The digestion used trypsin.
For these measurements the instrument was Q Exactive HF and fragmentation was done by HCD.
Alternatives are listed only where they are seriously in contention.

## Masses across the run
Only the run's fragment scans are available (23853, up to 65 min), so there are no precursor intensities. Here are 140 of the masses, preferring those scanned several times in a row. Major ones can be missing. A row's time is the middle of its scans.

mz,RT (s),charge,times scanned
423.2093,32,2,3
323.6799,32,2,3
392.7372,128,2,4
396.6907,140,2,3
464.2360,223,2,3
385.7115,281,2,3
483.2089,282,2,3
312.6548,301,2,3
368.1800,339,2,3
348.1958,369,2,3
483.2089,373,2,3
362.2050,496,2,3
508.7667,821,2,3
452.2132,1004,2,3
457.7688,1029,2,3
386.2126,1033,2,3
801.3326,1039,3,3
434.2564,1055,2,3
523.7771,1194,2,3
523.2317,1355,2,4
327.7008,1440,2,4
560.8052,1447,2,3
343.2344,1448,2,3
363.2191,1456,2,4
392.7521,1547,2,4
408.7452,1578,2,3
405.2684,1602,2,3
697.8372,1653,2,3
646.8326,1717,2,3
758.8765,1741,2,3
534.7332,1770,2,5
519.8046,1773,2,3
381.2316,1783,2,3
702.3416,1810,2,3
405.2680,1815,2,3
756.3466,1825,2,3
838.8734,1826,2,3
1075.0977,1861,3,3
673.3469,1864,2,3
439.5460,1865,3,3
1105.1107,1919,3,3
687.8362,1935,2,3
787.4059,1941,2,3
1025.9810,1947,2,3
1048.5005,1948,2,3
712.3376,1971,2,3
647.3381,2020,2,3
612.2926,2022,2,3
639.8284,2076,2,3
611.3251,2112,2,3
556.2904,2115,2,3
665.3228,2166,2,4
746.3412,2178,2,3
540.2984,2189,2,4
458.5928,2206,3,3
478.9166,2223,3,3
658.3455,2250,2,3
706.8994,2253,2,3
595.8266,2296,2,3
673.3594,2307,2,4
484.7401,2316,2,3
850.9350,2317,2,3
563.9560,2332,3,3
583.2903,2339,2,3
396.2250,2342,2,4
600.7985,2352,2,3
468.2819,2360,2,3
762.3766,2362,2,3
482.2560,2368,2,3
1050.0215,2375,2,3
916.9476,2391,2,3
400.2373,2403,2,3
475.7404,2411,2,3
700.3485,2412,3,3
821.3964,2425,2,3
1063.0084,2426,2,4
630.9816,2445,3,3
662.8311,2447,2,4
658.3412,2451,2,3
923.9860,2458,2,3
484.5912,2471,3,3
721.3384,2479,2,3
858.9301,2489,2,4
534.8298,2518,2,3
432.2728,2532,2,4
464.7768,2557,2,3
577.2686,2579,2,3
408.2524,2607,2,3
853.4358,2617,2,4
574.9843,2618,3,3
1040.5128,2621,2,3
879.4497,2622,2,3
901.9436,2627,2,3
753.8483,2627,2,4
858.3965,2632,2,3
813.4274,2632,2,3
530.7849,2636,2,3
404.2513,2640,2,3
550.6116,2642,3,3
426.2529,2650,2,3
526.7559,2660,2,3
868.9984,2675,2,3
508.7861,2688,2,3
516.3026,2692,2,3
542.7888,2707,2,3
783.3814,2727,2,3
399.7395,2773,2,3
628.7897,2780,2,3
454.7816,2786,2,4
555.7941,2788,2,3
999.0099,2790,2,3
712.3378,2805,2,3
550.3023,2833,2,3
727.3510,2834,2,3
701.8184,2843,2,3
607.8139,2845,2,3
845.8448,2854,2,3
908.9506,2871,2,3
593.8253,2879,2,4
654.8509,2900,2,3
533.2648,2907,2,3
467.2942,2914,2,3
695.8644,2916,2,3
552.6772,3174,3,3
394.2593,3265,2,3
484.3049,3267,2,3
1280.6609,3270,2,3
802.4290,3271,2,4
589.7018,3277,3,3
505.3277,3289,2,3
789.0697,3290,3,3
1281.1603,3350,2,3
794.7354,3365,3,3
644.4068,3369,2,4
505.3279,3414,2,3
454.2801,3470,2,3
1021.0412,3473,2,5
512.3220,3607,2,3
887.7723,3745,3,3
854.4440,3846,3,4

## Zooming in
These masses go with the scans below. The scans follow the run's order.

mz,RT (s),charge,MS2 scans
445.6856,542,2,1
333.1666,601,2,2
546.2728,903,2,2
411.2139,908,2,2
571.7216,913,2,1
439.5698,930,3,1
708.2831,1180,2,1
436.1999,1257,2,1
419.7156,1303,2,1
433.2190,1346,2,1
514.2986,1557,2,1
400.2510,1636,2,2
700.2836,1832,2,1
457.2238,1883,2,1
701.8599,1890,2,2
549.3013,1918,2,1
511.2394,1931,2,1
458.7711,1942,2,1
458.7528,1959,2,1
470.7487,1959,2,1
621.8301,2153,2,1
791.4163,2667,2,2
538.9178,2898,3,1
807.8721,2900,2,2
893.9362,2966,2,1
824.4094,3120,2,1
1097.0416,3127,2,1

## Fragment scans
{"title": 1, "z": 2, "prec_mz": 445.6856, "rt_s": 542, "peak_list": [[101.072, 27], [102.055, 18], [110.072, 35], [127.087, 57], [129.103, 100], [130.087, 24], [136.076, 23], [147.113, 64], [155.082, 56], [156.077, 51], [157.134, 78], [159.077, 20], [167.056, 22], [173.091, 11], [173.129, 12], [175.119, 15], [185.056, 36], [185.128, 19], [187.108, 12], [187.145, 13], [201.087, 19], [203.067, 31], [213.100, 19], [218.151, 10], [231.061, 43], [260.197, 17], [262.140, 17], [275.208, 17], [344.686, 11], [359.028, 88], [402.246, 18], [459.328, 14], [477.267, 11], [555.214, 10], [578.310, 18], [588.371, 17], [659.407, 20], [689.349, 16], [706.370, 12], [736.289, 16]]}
Fragment assignments:
156.077: y1 +H
213.100: y2 +G
736.289: y7
155.082: b2 +GP
555.214: y6-H2O
127.087: a2
102.055: E immonium
110.072: H immonium
136.076: Y immonium
Hits: {"GPYESGSGH": "toss-up, 45%", "none of these": "toss-up, 55%"}

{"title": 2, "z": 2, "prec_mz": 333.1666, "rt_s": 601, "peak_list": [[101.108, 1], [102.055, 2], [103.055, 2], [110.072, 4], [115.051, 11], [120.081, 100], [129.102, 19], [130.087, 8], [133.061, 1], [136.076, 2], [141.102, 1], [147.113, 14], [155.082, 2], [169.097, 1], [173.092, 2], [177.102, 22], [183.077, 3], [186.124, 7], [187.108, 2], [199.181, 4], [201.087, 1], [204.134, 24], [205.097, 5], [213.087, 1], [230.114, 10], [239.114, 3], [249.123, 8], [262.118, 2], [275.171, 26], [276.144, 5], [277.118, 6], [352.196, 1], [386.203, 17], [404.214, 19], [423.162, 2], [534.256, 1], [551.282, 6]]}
Fragment assignments:
147.113: y1 +K
204.134: y2 +G
275.171: y3 +A
404.214: y4 +E
551.282: y5 +F
276.144: y5++
115.051: b2 +GG
262.118: b3 +F
129.102: y1-H2O
130.087: y1-NH3
186.124: y2-H2O
187.108: y2-NH3
386.203: y4-H2O
534.256: y5-NH3
173.092: internal EA-CO
177.102: internal GF-CO
183.077: internal EA-H2O
201.087: internal EA
205.097: internal GF
249.123: internal FE-CO
277.118: internal FE
101.108: K immonium
102.055: E immonium
120.081: F immonium
Hits: {"GGFEAGK": "near certain, 99%"}

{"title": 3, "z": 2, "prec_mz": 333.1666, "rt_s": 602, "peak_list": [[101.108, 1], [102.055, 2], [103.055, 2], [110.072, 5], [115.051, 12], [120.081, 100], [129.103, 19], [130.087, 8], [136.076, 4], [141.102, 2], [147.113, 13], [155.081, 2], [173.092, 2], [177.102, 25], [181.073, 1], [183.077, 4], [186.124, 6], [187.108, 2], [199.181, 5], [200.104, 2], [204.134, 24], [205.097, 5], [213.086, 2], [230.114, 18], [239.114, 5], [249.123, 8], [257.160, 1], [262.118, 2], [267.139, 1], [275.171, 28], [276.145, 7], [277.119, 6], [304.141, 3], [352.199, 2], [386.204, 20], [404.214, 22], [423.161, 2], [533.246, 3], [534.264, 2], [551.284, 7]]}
Same precursor as scan 2 and at about the same time. Recurring here: scan 2's b2, b3, y1, y2, y3, y4, y5 and y5++.
Fragment assignments:
147.113: y1 +K
204.134: y2 +G
275.171: y3 +A
404.214: y4 +E
551.284: y5 +F
276.145: y5++
115.051: b2 +GG
262.118: b3 +F
129.103: y1-H2O
130.087: y1-NH3
186.124: y2-H2O
187.108: y2-NH3
257.160: y3-H2O
386.204: y4-H2O
267.139: y5-H2O++
177.102: internal GF-CO
205.097: internal GF
249.123: internal FE-CO
277.119: internal FE
101.108: K immonium
102.055: E immonium
120.081: F immonium
Hits: {"GGFEAGK": "near certain, 99%"}

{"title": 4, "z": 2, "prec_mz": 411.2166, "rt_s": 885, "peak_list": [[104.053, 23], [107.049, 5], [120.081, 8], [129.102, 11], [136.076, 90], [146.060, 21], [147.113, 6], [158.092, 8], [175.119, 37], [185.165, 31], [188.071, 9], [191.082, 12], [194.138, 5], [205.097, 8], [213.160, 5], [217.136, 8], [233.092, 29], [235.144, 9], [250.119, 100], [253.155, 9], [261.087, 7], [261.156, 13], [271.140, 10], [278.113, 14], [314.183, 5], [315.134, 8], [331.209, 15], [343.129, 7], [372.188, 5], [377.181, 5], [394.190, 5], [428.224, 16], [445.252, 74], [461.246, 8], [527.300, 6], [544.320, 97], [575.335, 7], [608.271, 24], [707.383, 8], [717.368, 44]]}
Fragment assignments:
175.119: y1 +R
331.209: y3 +GV
445.252: y4 +N
544.320: y5 +V
707.383: y6 +Y
278.113: b2 +NY
377.181: b3 +V
158.092: y1-NH3
314.183: y3-NH3
428.224: y4-NH3
261.087: b2-NH3
250.119: a2
271.140: internal VNG
136.076: Y immonium
Hits: {"NYVNGVR": "near certain, 99%"}

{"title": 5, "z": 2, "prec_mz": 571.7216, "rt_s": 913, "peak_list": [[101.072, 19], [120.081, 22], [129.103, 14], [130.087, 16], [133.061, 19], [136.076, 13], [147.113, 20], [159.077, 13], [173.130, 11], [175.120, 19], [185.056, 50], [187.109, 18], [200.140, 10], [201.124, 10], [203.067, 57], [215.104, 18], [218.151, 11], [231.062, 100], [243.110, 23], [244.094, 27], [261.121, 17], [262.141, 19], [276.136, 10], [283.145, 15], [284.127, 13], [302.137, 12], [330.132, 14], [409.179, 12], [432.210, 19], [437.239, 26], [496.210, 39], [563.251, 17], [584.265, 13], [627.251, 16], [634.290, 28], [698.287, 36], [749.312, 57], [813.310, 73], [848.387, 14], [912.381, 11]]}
Fragment assignments:
147.113: y1 +K
262.141: y2 +D
409.179: y3 +M[Oxidation]
496.210: y4 +S
627.251: y5 +M
698.287: y6 +A
813.310: y7 +D
912.381: y8 +V
231.062: b2 +DD
330.132: b3 +V
129.103: y1-H2O
130.087: y1-NH3
432.210: y4-CH4SO
563.251: y5-CH4SO
634.290: y6-CH4SO
749.312: y7-CH4SO
848.387: y8-CH4SO
203.067: a2
302.137: a3
187.109: internal DV-CO
215.104: internal DV
Hits: {"DDVDAMSM[Oxidation]DK": "near certain, 98%"}

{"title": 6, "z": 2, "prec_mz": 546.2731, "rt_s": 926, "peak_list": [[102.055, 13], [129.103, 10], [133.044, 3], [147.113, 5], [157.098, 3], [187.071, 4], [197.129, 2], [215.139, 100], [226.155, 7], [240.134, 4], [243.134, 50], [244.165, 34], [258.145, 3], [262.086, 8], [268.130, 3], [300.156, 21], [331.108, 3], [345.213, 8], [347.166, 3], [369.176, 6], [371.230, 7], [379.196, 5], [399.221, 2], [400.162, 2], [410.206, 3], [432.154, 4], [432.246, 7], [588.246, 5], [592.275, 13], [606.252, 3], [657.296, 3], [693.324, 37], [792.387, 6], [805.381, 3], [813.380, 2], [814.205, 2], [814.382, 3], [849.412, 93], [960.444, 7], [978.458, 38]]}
Fragment assignments:
147.113: y1 +K
244.165: y2 +P
345.213: y3 +T
432.246: y4 +S
592.275: y5 +C[Carbamidomethyl]
693.324: y6 +T
347.166: y6++
792.387: y7 +V
849.412: y8 +G
978.458: y9 +E
243.134: b2 +IE
300.156: b3 +G
399.221: b4 +V
129.103: y1-H2O
226.155: y2-H2O
960.444: y9-H2O
215.139: a2
371.230: a4
157.098: internal GV
187.071: internal EG
240.134: internal GVT-H2O
258.145: internal GVT
262.086: internal TC[Carbamidomethyl]
102.055: E immonium
133.044: C(cam) immonium
Hits: {"IEGVTC[Carbamidomethyl]STPK": "near certain, 99%"}

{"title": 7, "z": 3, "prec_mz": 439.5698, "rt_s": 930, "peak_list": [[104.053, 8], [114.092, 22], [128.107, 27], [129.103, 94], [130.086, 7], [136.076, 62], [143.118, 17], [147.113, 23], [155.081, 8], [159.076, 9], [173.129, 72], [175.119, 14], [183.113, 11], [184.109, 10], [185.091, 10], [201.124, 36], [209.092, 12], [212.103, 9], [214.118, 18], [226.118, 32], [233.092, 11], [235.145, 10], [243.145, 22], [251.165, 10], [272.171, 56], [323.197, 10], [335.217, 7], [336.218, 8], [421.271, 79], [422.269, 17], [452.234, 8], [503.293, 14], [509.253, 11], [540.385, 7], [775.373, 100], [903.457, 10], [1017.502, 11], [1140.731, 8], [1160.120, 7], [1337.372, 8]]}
Fragment assignments:
175.119: y1 +R
272.171: y2 +P
775.373: y6
903.457: y7 +K
452.234: y7++
1017.502: y8 +N
509.253: y8++
201.124: b2 +VT
183.113: b2-H2O
173.129: a2
184.109: internal PN-CO
212.103: internal PN
214.118: internal VN
243.145: internal NK
136.076: Y immonium
Hits: {"VTVNKPNYEPR": "near certain, 99%"}

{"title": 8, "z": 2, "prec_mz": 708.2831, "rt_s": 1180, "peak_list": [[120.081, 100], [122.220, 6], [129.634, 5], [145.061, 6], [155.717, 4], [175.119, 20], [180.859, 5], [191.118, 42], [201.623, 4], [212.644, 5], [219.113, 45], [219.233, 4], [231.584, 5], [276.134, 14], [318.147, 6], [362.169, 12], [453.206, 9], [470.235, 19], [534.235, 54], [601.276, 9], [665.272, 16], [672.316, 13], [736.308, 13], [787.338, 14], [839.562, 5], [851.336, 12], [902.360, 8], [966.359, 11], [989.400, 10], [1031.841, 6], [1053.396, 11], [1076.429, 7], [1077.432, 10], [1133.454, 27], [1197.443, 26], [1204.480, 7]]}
Fragment assignments:
175.119: y1 +R
534.235: y4 +PM[Oxidation]D
665.272: y5 +M
736.308: y6 +A
851.336: y7 +D
966.359: y8 +D
1053.396: y9 +S
1197.443: y11 +GS
219.113: b2 +FA
276.134: b3 +G
470.235: y4-CH4SO
601.276: y5-CH4SO
672.316: y6-CH4SO
787.338: y7-CH4SO
902.360: y8-CH4SO
989.400: y9-CH4SO
1076.429: y10-CH4SO
1133.454: y11-CH4SO
1204.480: y12-CH4SO
191.118: a2
145.061: internal GS
120.081: F immonium
Hits: {"FAGSSDDAMPM[Oxidation]DR": "near certain, 98%"}

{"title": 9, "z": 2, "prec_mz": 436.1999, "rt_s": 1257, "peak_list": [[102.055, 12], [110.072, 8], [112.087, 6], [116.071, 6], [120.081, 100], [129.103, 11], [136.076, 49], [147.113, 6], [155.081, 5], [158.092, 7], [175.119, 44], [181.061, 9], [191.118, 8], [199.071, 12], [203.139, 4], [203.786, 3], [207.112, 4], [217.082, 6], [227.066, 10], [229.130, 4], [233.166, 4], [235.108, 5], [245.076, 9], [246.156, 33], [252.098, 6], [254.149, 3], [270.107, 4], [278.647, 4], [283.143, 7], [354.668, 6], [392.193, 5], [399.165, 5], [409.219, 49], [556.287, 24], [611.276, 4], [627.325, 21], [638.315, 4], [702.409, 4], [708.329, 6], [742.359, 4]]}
Fragment assignments:
175.119: y1 +R
246.156: y2 +A
409.219: y3 +Y
556.287: y4 +F
278.647: y4++
627.325: y5 +A
245.076: b2 +ED
158.092: y1-NH3
229.130: y2-NH3
392.193: y3-NH3
227.066: b2-H2O
102.055: a1
217.082: a2
207.112: internal YA-CO
235.108: internal YA
112.087: R-NH3 immonium
120.081: F immonium
136.076: Y immonium
Hits: {"EDAFYAR": "near certain, 99%"}

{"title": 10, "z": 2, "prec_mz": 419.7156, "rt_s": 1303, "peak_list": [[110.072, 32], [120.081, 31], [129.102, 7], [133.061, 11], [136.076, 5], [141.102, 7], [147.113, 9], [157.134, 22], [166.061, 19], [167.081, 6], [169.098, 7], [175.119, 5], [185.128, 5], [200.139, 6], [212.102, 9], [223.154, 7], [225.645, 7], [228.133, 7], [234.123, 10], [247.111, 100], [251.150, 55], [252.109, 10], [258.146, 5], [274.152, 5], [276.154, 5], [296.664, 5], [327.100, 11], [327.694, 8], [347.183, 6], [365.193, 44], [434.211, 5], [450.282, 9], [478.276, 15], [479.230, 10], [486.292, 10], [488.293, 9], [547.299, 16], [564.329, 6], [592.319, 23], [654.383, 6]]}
Fragment assignments:
247.111: y2 +PM
251.150: b2 +IH
365.193: b3 +N
478.276: b4 +I
592.319: b5 +N
296.664: b5++
347.183: b3-H2O
223.154: a2
450.282: a4
200.139: internal NI-CO
212.102: internal NP
228.133: internal NI
252.109: internal HN
110.072: H immonium
Hits: {"IHNINPM": "likely, 80%", "none of these": "long shot, 20%"}

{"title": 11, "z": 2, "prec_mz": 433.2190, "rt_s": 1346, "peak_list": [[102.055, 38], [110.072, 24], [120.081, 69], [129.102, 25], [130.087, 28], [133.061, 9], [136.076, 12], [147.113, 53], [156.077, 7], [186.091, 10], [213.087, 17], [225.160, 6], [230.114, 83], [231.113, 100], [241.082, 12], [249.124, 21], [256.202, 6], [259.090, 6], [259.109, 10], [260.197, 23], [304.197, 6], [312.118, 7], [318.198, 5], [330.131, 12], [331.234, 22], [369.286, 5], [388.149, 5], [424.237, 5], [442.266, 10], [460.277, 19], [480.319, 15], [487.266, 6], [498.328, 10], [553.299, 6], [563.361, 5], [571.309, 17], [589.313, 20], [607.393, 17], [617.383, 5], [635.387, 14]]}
Fragment assignments:
147.113: y1 +K
260.197: y2 +L
331.234: y3 +A
460.277: y4 +E
129.102: y1-H2O
130.087: y1-NH3
442.266: y4-H2O
571.309: y5-H2O
259.109: b2-H2O
388.149: b3-H2O
102.055: a1
249.124: a2
241.082: internal EE-H2O
259.090: internal EE
312.118: internal EEA-H2O
330.131: internal EEA
120.081: F immonium
Hits: {"EFEEALK": "near certain, 99%"}

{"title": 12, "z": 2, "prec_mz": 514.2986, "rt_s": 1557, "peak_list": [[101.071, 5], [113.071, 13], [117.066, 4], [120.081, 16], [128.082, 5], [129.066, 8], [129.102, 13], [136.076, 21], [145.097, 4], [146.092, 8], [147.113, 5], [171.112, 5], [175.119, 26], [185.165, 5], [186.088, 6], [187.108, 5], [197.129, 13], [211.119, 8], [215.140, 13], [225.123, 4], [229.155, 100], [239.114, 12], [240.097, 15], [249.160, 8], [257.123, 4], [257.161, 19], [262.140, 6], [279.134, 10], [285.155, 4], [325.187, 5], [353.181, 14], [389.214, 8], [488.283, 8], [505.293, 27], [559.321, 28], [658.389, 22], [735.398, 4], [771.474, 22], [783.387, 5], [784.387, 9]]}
Fragment assignments:
175.119: y1 +R
389.214: y3 +VD
488.283: y4 +V
559.321: y5 +A
658.389: y6 +V
771.474: y7 +L
257.123: b2 +QQ
239.114: b2-H2O
240.097: b2-NH3
353.181: b3-NH3
101.071: a1
505.293: p-H2O++
Hits: {"QQLVAVVDR": "near certain, 99%"}

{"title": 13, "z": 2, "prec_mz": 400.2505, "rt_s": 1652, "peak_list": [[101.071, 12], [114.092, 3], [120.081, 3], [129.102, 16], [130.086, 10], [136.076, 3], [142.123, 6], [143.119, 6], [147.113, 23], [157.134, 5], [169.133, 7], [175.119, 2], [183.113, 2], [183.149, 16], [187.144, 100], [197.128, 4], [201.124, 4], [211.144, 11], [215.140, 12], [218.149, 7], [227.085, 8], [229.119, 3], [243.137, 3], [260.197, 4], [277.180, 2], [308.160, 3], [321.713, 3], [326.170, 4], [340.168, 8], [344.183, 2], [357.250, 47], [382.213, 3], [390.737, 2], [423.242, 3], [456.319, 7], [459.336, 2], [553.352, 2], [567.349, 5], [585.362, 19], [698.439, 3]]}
Fragment assignments:
147.113: y1 +K
260.197: y2 +I
357.250: y3 +P
456.319: y4 +V
585.362: y5 +E
698.439: y6 +I
215.140: b2 +TI
344.183: b3 +E
129.102: y1-H2O
130.086: y1-NH3
567.349: y5-H2O
197.128: b2-H2O
326.170: b3-H2O
187.144: a2
183.149: internal PI-CO
201.124: internal EV-CO
211.144: internal PI
229.119: internal EV
Hits: {"TIEVPIK": "near certain, 99%"}

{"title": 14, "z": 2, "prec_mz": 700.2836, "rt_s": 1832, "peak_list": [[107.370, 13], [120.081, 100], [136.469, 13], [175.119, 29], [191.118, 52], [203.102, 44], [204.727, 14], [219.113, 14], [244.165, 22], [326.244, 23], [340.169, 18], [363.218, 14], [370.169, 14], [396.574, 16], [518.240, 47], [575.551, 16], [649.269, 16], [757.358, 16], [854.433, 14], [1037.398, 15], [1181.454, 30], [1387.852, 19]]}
Relative to scan 8, this peptide measures about 16.00 Da lighter. Recurring here: scan 8's b2 and y1. Moved by the same mass: scan 8's y4 to 518.240, y9 to 1037.398, y11 to 1181.454.
Fragment assignments:
175.119: y1 +R
518.240: y4 +PMD
1037.398: y9
1181.454: y11 +GS
219.113: b2 +FA
191.118: a2
120.081: F immonium
Hits: {"FAGSSDDAMPMDR": "very likely, 90%"}

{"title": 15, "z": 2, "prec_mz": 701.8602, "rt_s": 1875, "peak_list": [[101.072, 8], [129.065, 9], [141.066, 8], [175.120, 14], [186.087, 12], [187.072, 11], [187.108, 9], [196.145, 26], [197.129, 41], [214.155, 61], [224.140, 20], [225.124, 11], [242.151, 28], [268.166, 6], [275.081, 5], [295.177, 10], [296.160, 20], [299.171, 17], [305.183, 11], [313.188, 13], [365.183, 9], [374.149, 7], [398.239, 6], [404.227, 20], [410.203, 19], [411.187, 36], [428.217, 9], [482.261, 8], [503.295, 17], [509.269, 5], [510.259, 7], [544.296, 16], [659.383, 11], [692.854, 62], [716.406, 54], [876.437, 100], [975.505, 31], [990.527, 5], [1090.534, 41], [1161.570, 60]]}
Fragment assignments:
175.120: y1 +R
404.227: y4 +GAT
503.295: y5 +V
659.383: y7 +GV
716.406: y8 +G
876.437: y9 +C[Carbamidomethyl]
975.505: y10 +V
1090.534: y11 +D
1161.570: y12 +A
242.151: b2 +QL
313.188: b3 +A
428.217: b4 +D
224.140: b2-H2O
225.124: b2-NH3
295.177: b3-H2O
296.160: b3-NH3
410.203: b4-H2O
411.187: b4-NH3
509.269: b5-H2O
510.259: b5-NH3
101.072: a1
214.155: a2
692.854: p-H2O++
129.065: internal GA
187.072: internal AD
275.081: internal C[Carbamidomethyl]GG
374.149: internal VC[Carbamidomethyl]GG
Hits: {"QLADVC[Carbamidomethyl]GGVVGATR": "very likely, 90%"}

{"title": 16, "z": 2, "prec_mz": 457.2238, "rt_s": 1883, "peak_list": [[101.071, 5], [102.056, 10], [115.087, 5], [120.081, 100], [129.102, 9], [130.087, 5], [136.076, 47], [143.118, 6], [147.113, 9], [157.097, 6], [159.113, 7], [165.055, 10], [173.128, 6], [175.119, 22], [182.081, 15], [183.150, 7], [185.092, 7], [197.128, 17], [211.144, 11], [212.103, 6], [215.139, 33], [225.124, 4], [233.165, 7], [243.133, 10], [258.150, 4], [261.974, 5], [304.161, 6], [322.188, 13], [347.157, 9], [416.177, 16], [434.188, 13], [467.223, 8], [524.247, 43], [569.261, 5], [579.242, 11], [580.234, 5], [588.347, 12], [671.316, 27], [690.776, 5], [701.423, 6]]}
Fragment assignments:
175.119: y1 +R
304.161: y2 +E
467.223: y3 +Y
524.247: y4 +G
671.316: y5 +F
243.133: b2 +EL
225.124: b2-H2O
102.056: a1
215.139: a2
120.081: F immonium
136.076: Y immonium
Hits: {"ELFGYER": "near certain, 98%"}

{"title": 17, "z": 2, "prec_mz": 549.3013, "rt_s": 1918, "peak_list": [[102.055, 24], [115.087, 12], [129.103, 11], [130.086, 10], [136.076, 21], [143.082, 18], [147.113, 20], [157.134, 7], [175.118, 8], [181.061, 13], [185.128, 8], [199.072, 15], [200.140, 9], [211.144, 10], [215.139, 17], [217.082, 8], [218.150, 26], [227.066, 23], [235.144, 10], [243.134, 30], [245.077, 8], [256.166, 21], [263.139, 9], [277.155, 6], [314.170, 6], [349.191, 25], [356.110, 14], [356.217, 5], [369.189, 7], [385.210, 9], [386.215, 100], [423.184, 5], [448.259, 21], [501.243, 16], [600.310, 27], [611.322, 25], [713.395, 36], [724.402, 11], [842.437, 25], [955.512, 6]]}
Fragment assignments:
175.118: y1 +R
386.215: y3 +PN
501.243: y4 +D
600.310: y5 +V
713.395: y6 +L
842.437: y7 +E
143.082: b2 +AA
256.166: b3 +L
385.210: b4 +E
369.189: y3-NH3
115.087: a2
157.134: internal AL-CO
185.128: internal AL
215.139: internal LE-CO
243.134: internal LE
314.170: internal ALE
356.217: internal LEL
102.055: E immonium
Hits: {"AALELVDPNR": "near certain, 99%"}

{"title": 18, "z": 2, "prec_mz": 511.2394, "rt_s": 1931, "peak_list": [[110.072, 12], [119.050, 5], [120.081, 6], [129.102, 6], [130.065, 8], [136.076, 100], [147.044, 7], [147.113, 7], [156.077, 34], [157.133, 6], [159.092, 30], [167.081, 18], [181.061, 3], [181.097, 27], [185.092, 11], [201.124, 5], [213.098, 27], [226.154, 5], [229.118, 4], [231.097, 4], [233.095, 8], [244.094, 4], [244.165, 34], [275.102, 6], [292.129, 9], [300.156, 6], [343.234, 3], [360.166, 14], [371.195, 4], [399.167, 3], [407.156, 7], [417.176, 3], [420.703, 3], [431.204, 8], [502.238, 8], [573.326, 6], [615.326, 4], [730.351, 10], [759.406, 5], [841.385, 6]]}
Fragment assignments:
156.077: y1 +H
213.098: y2 +G
360.166: y3 +F
431.204: y4 +A
502.238: y5 +A
615.326: y6 +L
730.351: y7 +D
292.129: b2 +YQ
407.156: b3 +D
841.385: y8-NH3
420.703: y8-H2O++
275.102: b2-NH3
201.124: internal DL-CO
229.118: internal DL
244.094: internal QD
300.156: internal DLA
371.195: internal DLAA
110.072: H immonium
120.081: F immonium
136.076: Y immonium
Hits: {"YQDLAAFGH": "near certain, 99%"}

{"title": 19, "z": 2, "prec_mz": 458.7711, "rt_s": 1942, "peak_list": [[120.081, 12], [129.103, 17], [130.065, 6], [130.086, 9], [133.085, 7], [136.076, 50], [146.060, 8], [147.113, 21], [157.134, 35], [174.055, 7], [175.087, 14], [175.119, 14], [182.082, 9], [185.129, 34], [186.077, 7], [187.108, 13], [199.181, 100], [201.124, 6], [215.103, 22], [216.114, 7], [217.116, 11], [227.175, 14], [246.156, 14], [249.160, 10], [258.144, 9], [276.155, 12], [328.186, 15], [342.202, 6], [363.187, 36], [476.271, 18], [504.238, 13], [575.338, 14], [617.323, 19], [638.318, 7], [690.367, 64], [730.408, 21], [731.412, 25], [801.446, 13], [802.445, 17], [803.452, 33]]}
Fragment assignments:
147.113: y1 +K
276.155: y2 +E
363.187: y3 +S
476.271: y4 +L
575.338: y5 +V
690.367: y6 +D
803.452: y7 +I
227.175: b2 +II
342.202: b3 +D
129.103: y1-H2O
130.086: y1-NH3
258.144: y2-H2O
199.181: a2
187.108: internal DV-CO
201.124: internal LS
215.103: internal DV
328.186: internal IDV
Hits: {"IIDVLSEK": "near certain, 99%"}

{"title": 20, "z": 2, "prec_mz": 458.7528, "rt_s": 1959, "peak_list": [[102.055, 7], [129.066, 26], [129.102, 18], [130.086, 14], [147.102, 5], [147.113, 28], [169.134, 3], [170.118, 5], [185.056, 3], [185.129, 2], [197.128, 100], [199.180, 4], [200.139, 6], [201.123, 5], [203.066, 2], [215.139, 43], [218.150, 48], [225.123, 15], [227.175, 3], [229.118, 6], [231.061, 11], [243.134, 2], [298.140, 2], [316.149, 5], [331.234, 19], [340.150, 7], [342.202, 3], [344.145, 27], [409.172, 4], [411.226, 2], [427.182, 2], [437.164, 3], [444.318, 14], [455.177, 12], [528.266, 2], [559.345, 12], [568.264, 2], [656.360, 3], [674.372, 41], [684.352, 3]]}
Fragment assignments:
147.113: y1 +K
218.150: y2 +A
331.234: y3 +L
444.318: y4 +L
559.345: y5 +D
674.372: y6 +D
243.134: b2 +EI
129.102: y1-H2O
130.086: y1-NH3
200.139: y2-H2O
201.123: y2-NH3
656.360: y6-H2O
225.123: b2-H2O
340.150: b3-H2O
455.177: b4-H2O
568.264: b5-H2O
102.055: a1
215.139: a2
185.129: internal LA
199.180: internal LL-CO
203.066: internal DD-CO
227.175: internal LL
229.118: internal ID
231.061: internal DD
342.202: internal DLL
344.145: internal IDD
Hits: {"EIDDLLAK": "near certain, 99%"}

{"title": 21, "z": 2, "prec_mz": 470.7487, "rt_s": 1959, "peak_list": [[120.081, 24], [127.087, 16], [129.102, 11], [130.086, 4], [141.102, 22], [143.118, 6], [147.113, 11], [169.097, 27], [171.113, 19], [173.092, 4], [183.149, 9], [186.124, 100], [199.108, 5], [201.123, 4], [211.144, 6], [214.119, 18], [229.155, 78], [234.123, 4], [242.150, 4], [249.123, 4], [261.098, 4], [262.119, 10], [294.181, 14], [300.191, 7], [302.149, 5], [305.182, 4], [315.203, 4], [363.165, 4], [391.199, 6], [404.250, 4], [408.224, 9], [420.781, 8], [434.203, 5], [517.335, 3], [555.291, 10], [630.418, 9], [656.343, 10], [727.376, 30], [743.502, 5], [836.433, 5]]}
Fragment assignments:
147.113: y1 +K
294.181: y2 +F
408.224: y3 +N
555.291: y4 +F
656.343: y5 +T
727.376: y6 +A
214.119: b2 +NV
129.102: y1-H2O
130.086: y1-NH3
391.199: y3-NH3
186.124: a2
143.118: internal VA-CO
171.113: internal VA
173.092: internal AT
234.123: internal FN-CO
249.123: internal TF
262.119: internal FN
363.165: internal TFN
434.203: internal ATFN
120.081: F immonium
Hits: {"NVATFNFK": "near certain, 99%"}

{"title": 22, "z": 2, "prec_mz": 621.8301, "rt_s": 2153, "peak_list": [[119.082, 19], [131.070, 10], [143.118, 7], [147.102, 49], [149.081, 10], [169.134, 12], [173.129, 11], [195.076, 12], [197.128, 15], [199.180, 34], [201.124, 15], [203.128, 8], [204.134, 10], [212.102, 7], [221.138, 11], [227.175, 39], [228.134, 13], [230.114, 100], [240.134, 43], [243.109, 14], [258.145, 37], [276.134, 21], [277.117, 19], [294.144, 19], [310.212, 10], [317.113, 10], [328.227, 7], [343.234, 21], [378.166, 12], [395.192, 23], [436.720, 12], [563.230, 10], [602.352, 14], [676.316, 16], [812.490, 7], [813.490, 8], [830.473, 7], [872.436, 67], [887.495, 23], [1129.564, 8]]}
Fragment assignments:
204.134: y2 +GK
563.230: y5 +EDD
676.316: y6 +I
872.436: y8 +PV
436.720: y8++
1129.564: y11 +SGL
201.124: b2 +IS
258.145: b3 +G
240.134: b3-H2O
173.129: a2
310.212: internal LPV
Hits: {"ISGLPVIEDDGK": "near certain, 99%"}

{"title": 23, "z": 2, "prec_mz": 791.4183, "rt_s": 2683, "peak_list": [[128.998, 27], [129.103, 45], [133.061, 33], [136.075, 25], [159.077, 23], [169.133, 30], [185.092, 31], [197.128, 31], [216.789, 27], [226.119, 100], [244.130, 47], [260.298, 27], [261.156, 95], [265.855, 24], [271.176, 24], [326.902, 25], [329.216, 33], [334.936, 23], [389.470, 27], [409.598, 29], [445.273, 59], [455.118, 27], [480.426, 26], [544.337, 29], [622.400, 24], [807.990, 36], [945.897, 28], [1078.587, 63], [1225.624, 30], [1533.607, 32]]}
Fragment assignments:
261.156: y2 +NK
445.273: y4 +AI
544.337: y5 +V
1078.587: y10
1225.624: y11 +M[Oxidation]
244.130: b3 +VSG
129.103: y1-H2O
226.119: b3-H2O
136.075: Y immonium
Hits: {"VSGIM[Oxidation]GSNYIVAINK": "very likely, 90%"}

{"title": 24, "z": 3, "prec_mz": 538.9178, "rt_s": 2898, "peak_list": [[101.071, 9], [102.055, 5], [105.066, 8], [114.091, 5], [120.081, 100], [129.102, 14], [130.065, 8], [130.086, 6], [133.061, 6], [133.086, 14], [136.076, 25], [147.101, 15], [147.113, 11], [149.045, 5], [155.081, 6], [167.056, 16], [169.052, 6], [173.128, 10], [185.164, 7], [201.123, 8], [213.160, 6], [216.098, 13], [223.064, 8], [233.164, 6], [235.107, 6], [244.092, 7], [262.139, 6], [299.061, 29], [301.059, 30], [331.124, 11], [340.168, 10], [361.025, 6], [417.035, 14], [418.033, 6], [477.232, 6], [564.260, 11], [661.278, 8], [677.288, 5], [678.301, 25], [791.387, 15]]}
Fragment assignments:
147.113: y1 +K
262.139: y2 +D
477.232: y4 +SQ
564.260: y5 +S
678.301: y6 +N
791.387: y7 +L
216.098: b2 +SQ
331.124: b3 +D
677.288: b6 +FQA
129.102: y1-H2O
130.086: y1-NH3
661.278: y6-NH3
244.092: internal QD
101.071: Q immonium
120.081: F immonium
Hits: {"SQDFQAFLNSSQDK": "near certain, 99%"}

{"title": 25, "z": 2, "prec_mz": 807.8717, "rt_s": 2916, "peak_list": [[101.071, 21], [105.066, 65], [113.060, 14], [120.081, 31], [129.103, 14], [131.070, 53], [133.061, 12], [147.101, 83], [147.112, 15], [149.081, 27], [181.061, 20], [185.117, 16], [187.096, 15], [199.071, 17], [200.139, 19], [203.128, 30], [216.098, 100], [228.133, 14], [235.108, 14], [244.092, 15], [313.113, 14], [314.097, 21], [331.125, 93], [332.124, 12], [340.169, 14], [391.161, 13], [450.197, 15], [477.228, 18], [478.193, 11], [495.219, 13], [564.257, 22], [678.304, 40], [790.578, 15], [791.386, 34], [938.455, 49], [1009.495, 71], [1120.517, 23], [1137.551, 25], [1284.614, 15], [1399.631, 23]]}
Same neutral mass as scan 24, in a different charge state and at about the same time. Shared peaks include scan 24's b2, b3, y1, y4, y5, y6 and y7.
Fragment assignments:
147.112: y1 +K
477.228: y4 +SQD
564.257: y5 +S
678.304: y6 +N
791.386: y7 +L
938.455: y8 +F
1009.495: y9 +A
1137.551: y10 +Q
1284.614: y11 +F
1399.631: y12 +D
216.098: b2 +SQ
331.125: b3 +D
478.193: b4 +F
129.103: y1-H2O
199.071: b2-NH3
313.113: b3-H2O
314.097: b3-NH3
1120.517: b10-H2O
450.197: a4
200.139: internal LN-CO
228.133: internal LN
244.092: internal QD
391.161: internal QDF
101.071: Q immonium
120.081: F immonium
Hits: {"SQDFQAFLNSSQDK": "near certain, 99%"}

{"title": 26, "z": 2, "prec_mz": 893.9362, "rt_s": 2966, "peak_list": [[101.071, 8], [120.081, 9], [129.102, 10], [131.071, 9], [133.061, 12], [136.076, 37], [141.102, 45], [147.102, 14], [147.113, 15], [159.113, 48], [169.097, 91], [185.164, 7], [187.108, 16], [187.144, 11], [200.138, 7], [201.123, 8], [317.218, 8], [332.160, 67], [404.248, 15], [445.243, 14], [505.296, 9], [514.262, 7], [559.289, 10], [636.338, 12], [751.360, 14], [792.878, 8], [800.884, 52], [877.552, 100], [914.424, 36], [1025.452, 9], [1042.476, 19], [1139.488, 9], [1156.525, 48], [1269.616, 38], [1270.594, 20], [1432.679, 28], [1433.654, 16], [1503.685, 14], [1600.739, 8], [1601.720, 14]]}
Fragment assignments:
147.113: y1 +K
317.218: y3 +GL
404.248: y4 +S
505.296: y5 +T
636.338: y6 +M
751.360: y7 +D
914.424: y8 +Y
1042.476: y9 +Q
1156.525: y10 +N
1269.616: y11 +L
1432.679: y12 +Y
1503.685: y13 +A
1600.739: y14 +P
800.884: y14++
187.108: b2 +SV
129.102: y1-H2O
1025.452: y9-NH3
1139.488: y10-NH3
169.097: b2-H2O
159.113: a2
332.160: internal PAY
445.243: internal PAYL
559.289: internal PAYLN
101.071: Q immonium
136.076: Y immonium
Hits: {"SVPAYLNQYDMTSGLK": "near certain, 99%"}

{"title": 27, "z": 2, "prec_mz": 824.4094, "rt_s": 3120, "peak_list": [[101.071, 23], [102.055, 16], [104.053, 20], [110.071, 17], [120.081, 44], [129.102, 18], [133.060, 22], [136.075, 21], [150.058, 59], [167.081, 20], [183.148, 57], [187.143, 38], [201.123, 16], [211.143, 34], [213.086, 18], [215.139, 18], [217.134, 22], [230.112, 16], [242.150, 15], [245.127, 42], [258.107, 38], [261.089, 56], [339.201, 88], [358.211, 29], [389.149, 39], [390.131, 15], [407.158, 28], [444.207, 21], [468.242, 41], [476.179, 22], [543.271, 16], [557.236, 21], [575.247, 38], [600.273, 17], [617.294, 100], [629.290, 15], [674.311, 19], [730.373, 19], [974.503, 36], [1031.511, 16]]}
Fragment assignments:
150.058: y1 +M
407.158: y3 +QE
617.294: y5 +PI
730.373: y6 +L
974.503: y8 +PF
476.179: b5
575.247: b6 +V
674.311: b7 +V
1031.511: b10 +PFL
261.089: y2-H2O
389.149: y3-H2O
390.131: y3-NH3
600.273: y5-NH3
557.236: b6-H2O
183.148: internal LP-CO
211.143: internal LP
217.134: internal PF-CO
230.112: internal GAT
242.150: internal IQ
245.127: internal PF
258.107: internal QE
339.201: internal PIQ
358.211: internal PFL
468.242: internal PIQE
101.071: Q immonium
102.055: E immonium
104.053: M immonium
120.081: F immonium
Hits: {"MGATDVVPFLPIQEM": "near certain, 99%"}

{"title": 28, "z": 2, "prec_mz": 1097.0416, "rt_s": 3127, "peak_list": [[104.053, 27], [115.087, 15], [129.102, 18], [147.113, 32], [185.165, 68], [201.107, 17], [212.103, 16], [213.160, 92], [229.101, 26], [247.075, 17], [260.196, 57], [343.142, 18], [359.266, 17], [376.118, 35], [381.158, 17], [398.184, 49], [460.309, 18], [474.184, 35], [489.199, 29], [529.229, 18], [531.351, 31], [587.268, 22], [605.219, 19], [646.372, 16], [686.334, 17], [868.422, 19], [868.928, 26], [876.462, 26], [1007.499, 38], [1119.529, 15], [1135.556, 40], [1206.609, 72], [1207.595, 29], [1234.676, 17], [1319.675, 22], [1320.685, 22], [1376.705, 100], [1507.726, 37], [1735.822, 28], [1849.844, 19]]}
Fragment assignments:
147.113: y1 +K
260.196: y2 +I
359.266: y3 +V
460.309: y4 +T
531.351: y5 +A
646.372: y6 +D
876.462: y8 +TE
1007.499: y9 +M
1135.556: y10 +Q
1206.609: y11 +A
1319.675: y12 +L
1376.705: y13 +G
1507.726: y14 +M
1735.822: y16 +PM
868.422: y16++
213.160: b2 +LV
686.334: b7
129.102: y1-H2O
185.165: a2
201.107: internal PM-CO
212.103: internal GGP
229.101: internal PM
343.142: internal MGGP
104.053: M immonium
868.928: y16++ isotope
1320.685: y12 isotope
Hits: {"LVMGGPMMGLAQMTEDATVIK": "near certain, 99%"}

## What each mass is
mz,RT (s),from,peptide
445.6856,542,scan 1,GPYESGSGH (only a guess)
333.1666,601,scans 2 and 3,GGFEAGK
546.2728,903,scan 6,IEGVTC[Carbamidomethyl]STPK
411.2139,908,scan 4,NYVNGVR
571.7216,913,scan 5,DDVDAMSM[Oxidation]DK
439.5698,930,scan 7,VTVNKPNYEPR
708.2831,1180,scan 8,FAGSSDDAMPM[Oxidation]DR
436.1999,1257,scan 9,EDAFYAR
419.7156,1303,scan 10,IHNINPM (uncertain)
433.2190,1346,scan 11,EFEEALK
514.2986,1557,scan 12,QQLVAVVDR
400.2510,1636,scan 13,TIEVPIK
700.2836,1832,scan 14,FAGSSDDAMPMDR
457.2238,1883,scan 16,ELFGYER
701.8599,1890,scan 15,QLADVC[Carbamidomethyl]GGVVGATR
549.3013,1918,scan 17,AALELVDPNR
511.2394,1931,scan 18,YQDLAAFGH
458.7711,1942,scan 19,IIDVLSEK
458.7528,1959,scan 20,EIDDLLAK
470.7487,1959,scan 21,NVATFNFK
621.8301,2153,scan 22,ISGLPVIEDDGK
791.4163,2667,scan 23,VSGIM[Oxidation]GSNYIVAINK
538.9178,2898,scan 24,SQDFQAFLNSSQDK
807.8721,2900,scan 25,SQDFQAFLNSSQDK
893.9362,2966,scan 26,SVPAYLNQYDMTSGLK
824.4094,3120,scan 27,MGATDVVPFLPIQEM
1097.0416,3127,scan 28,LVMGGPMMGLAQMTEDATVIK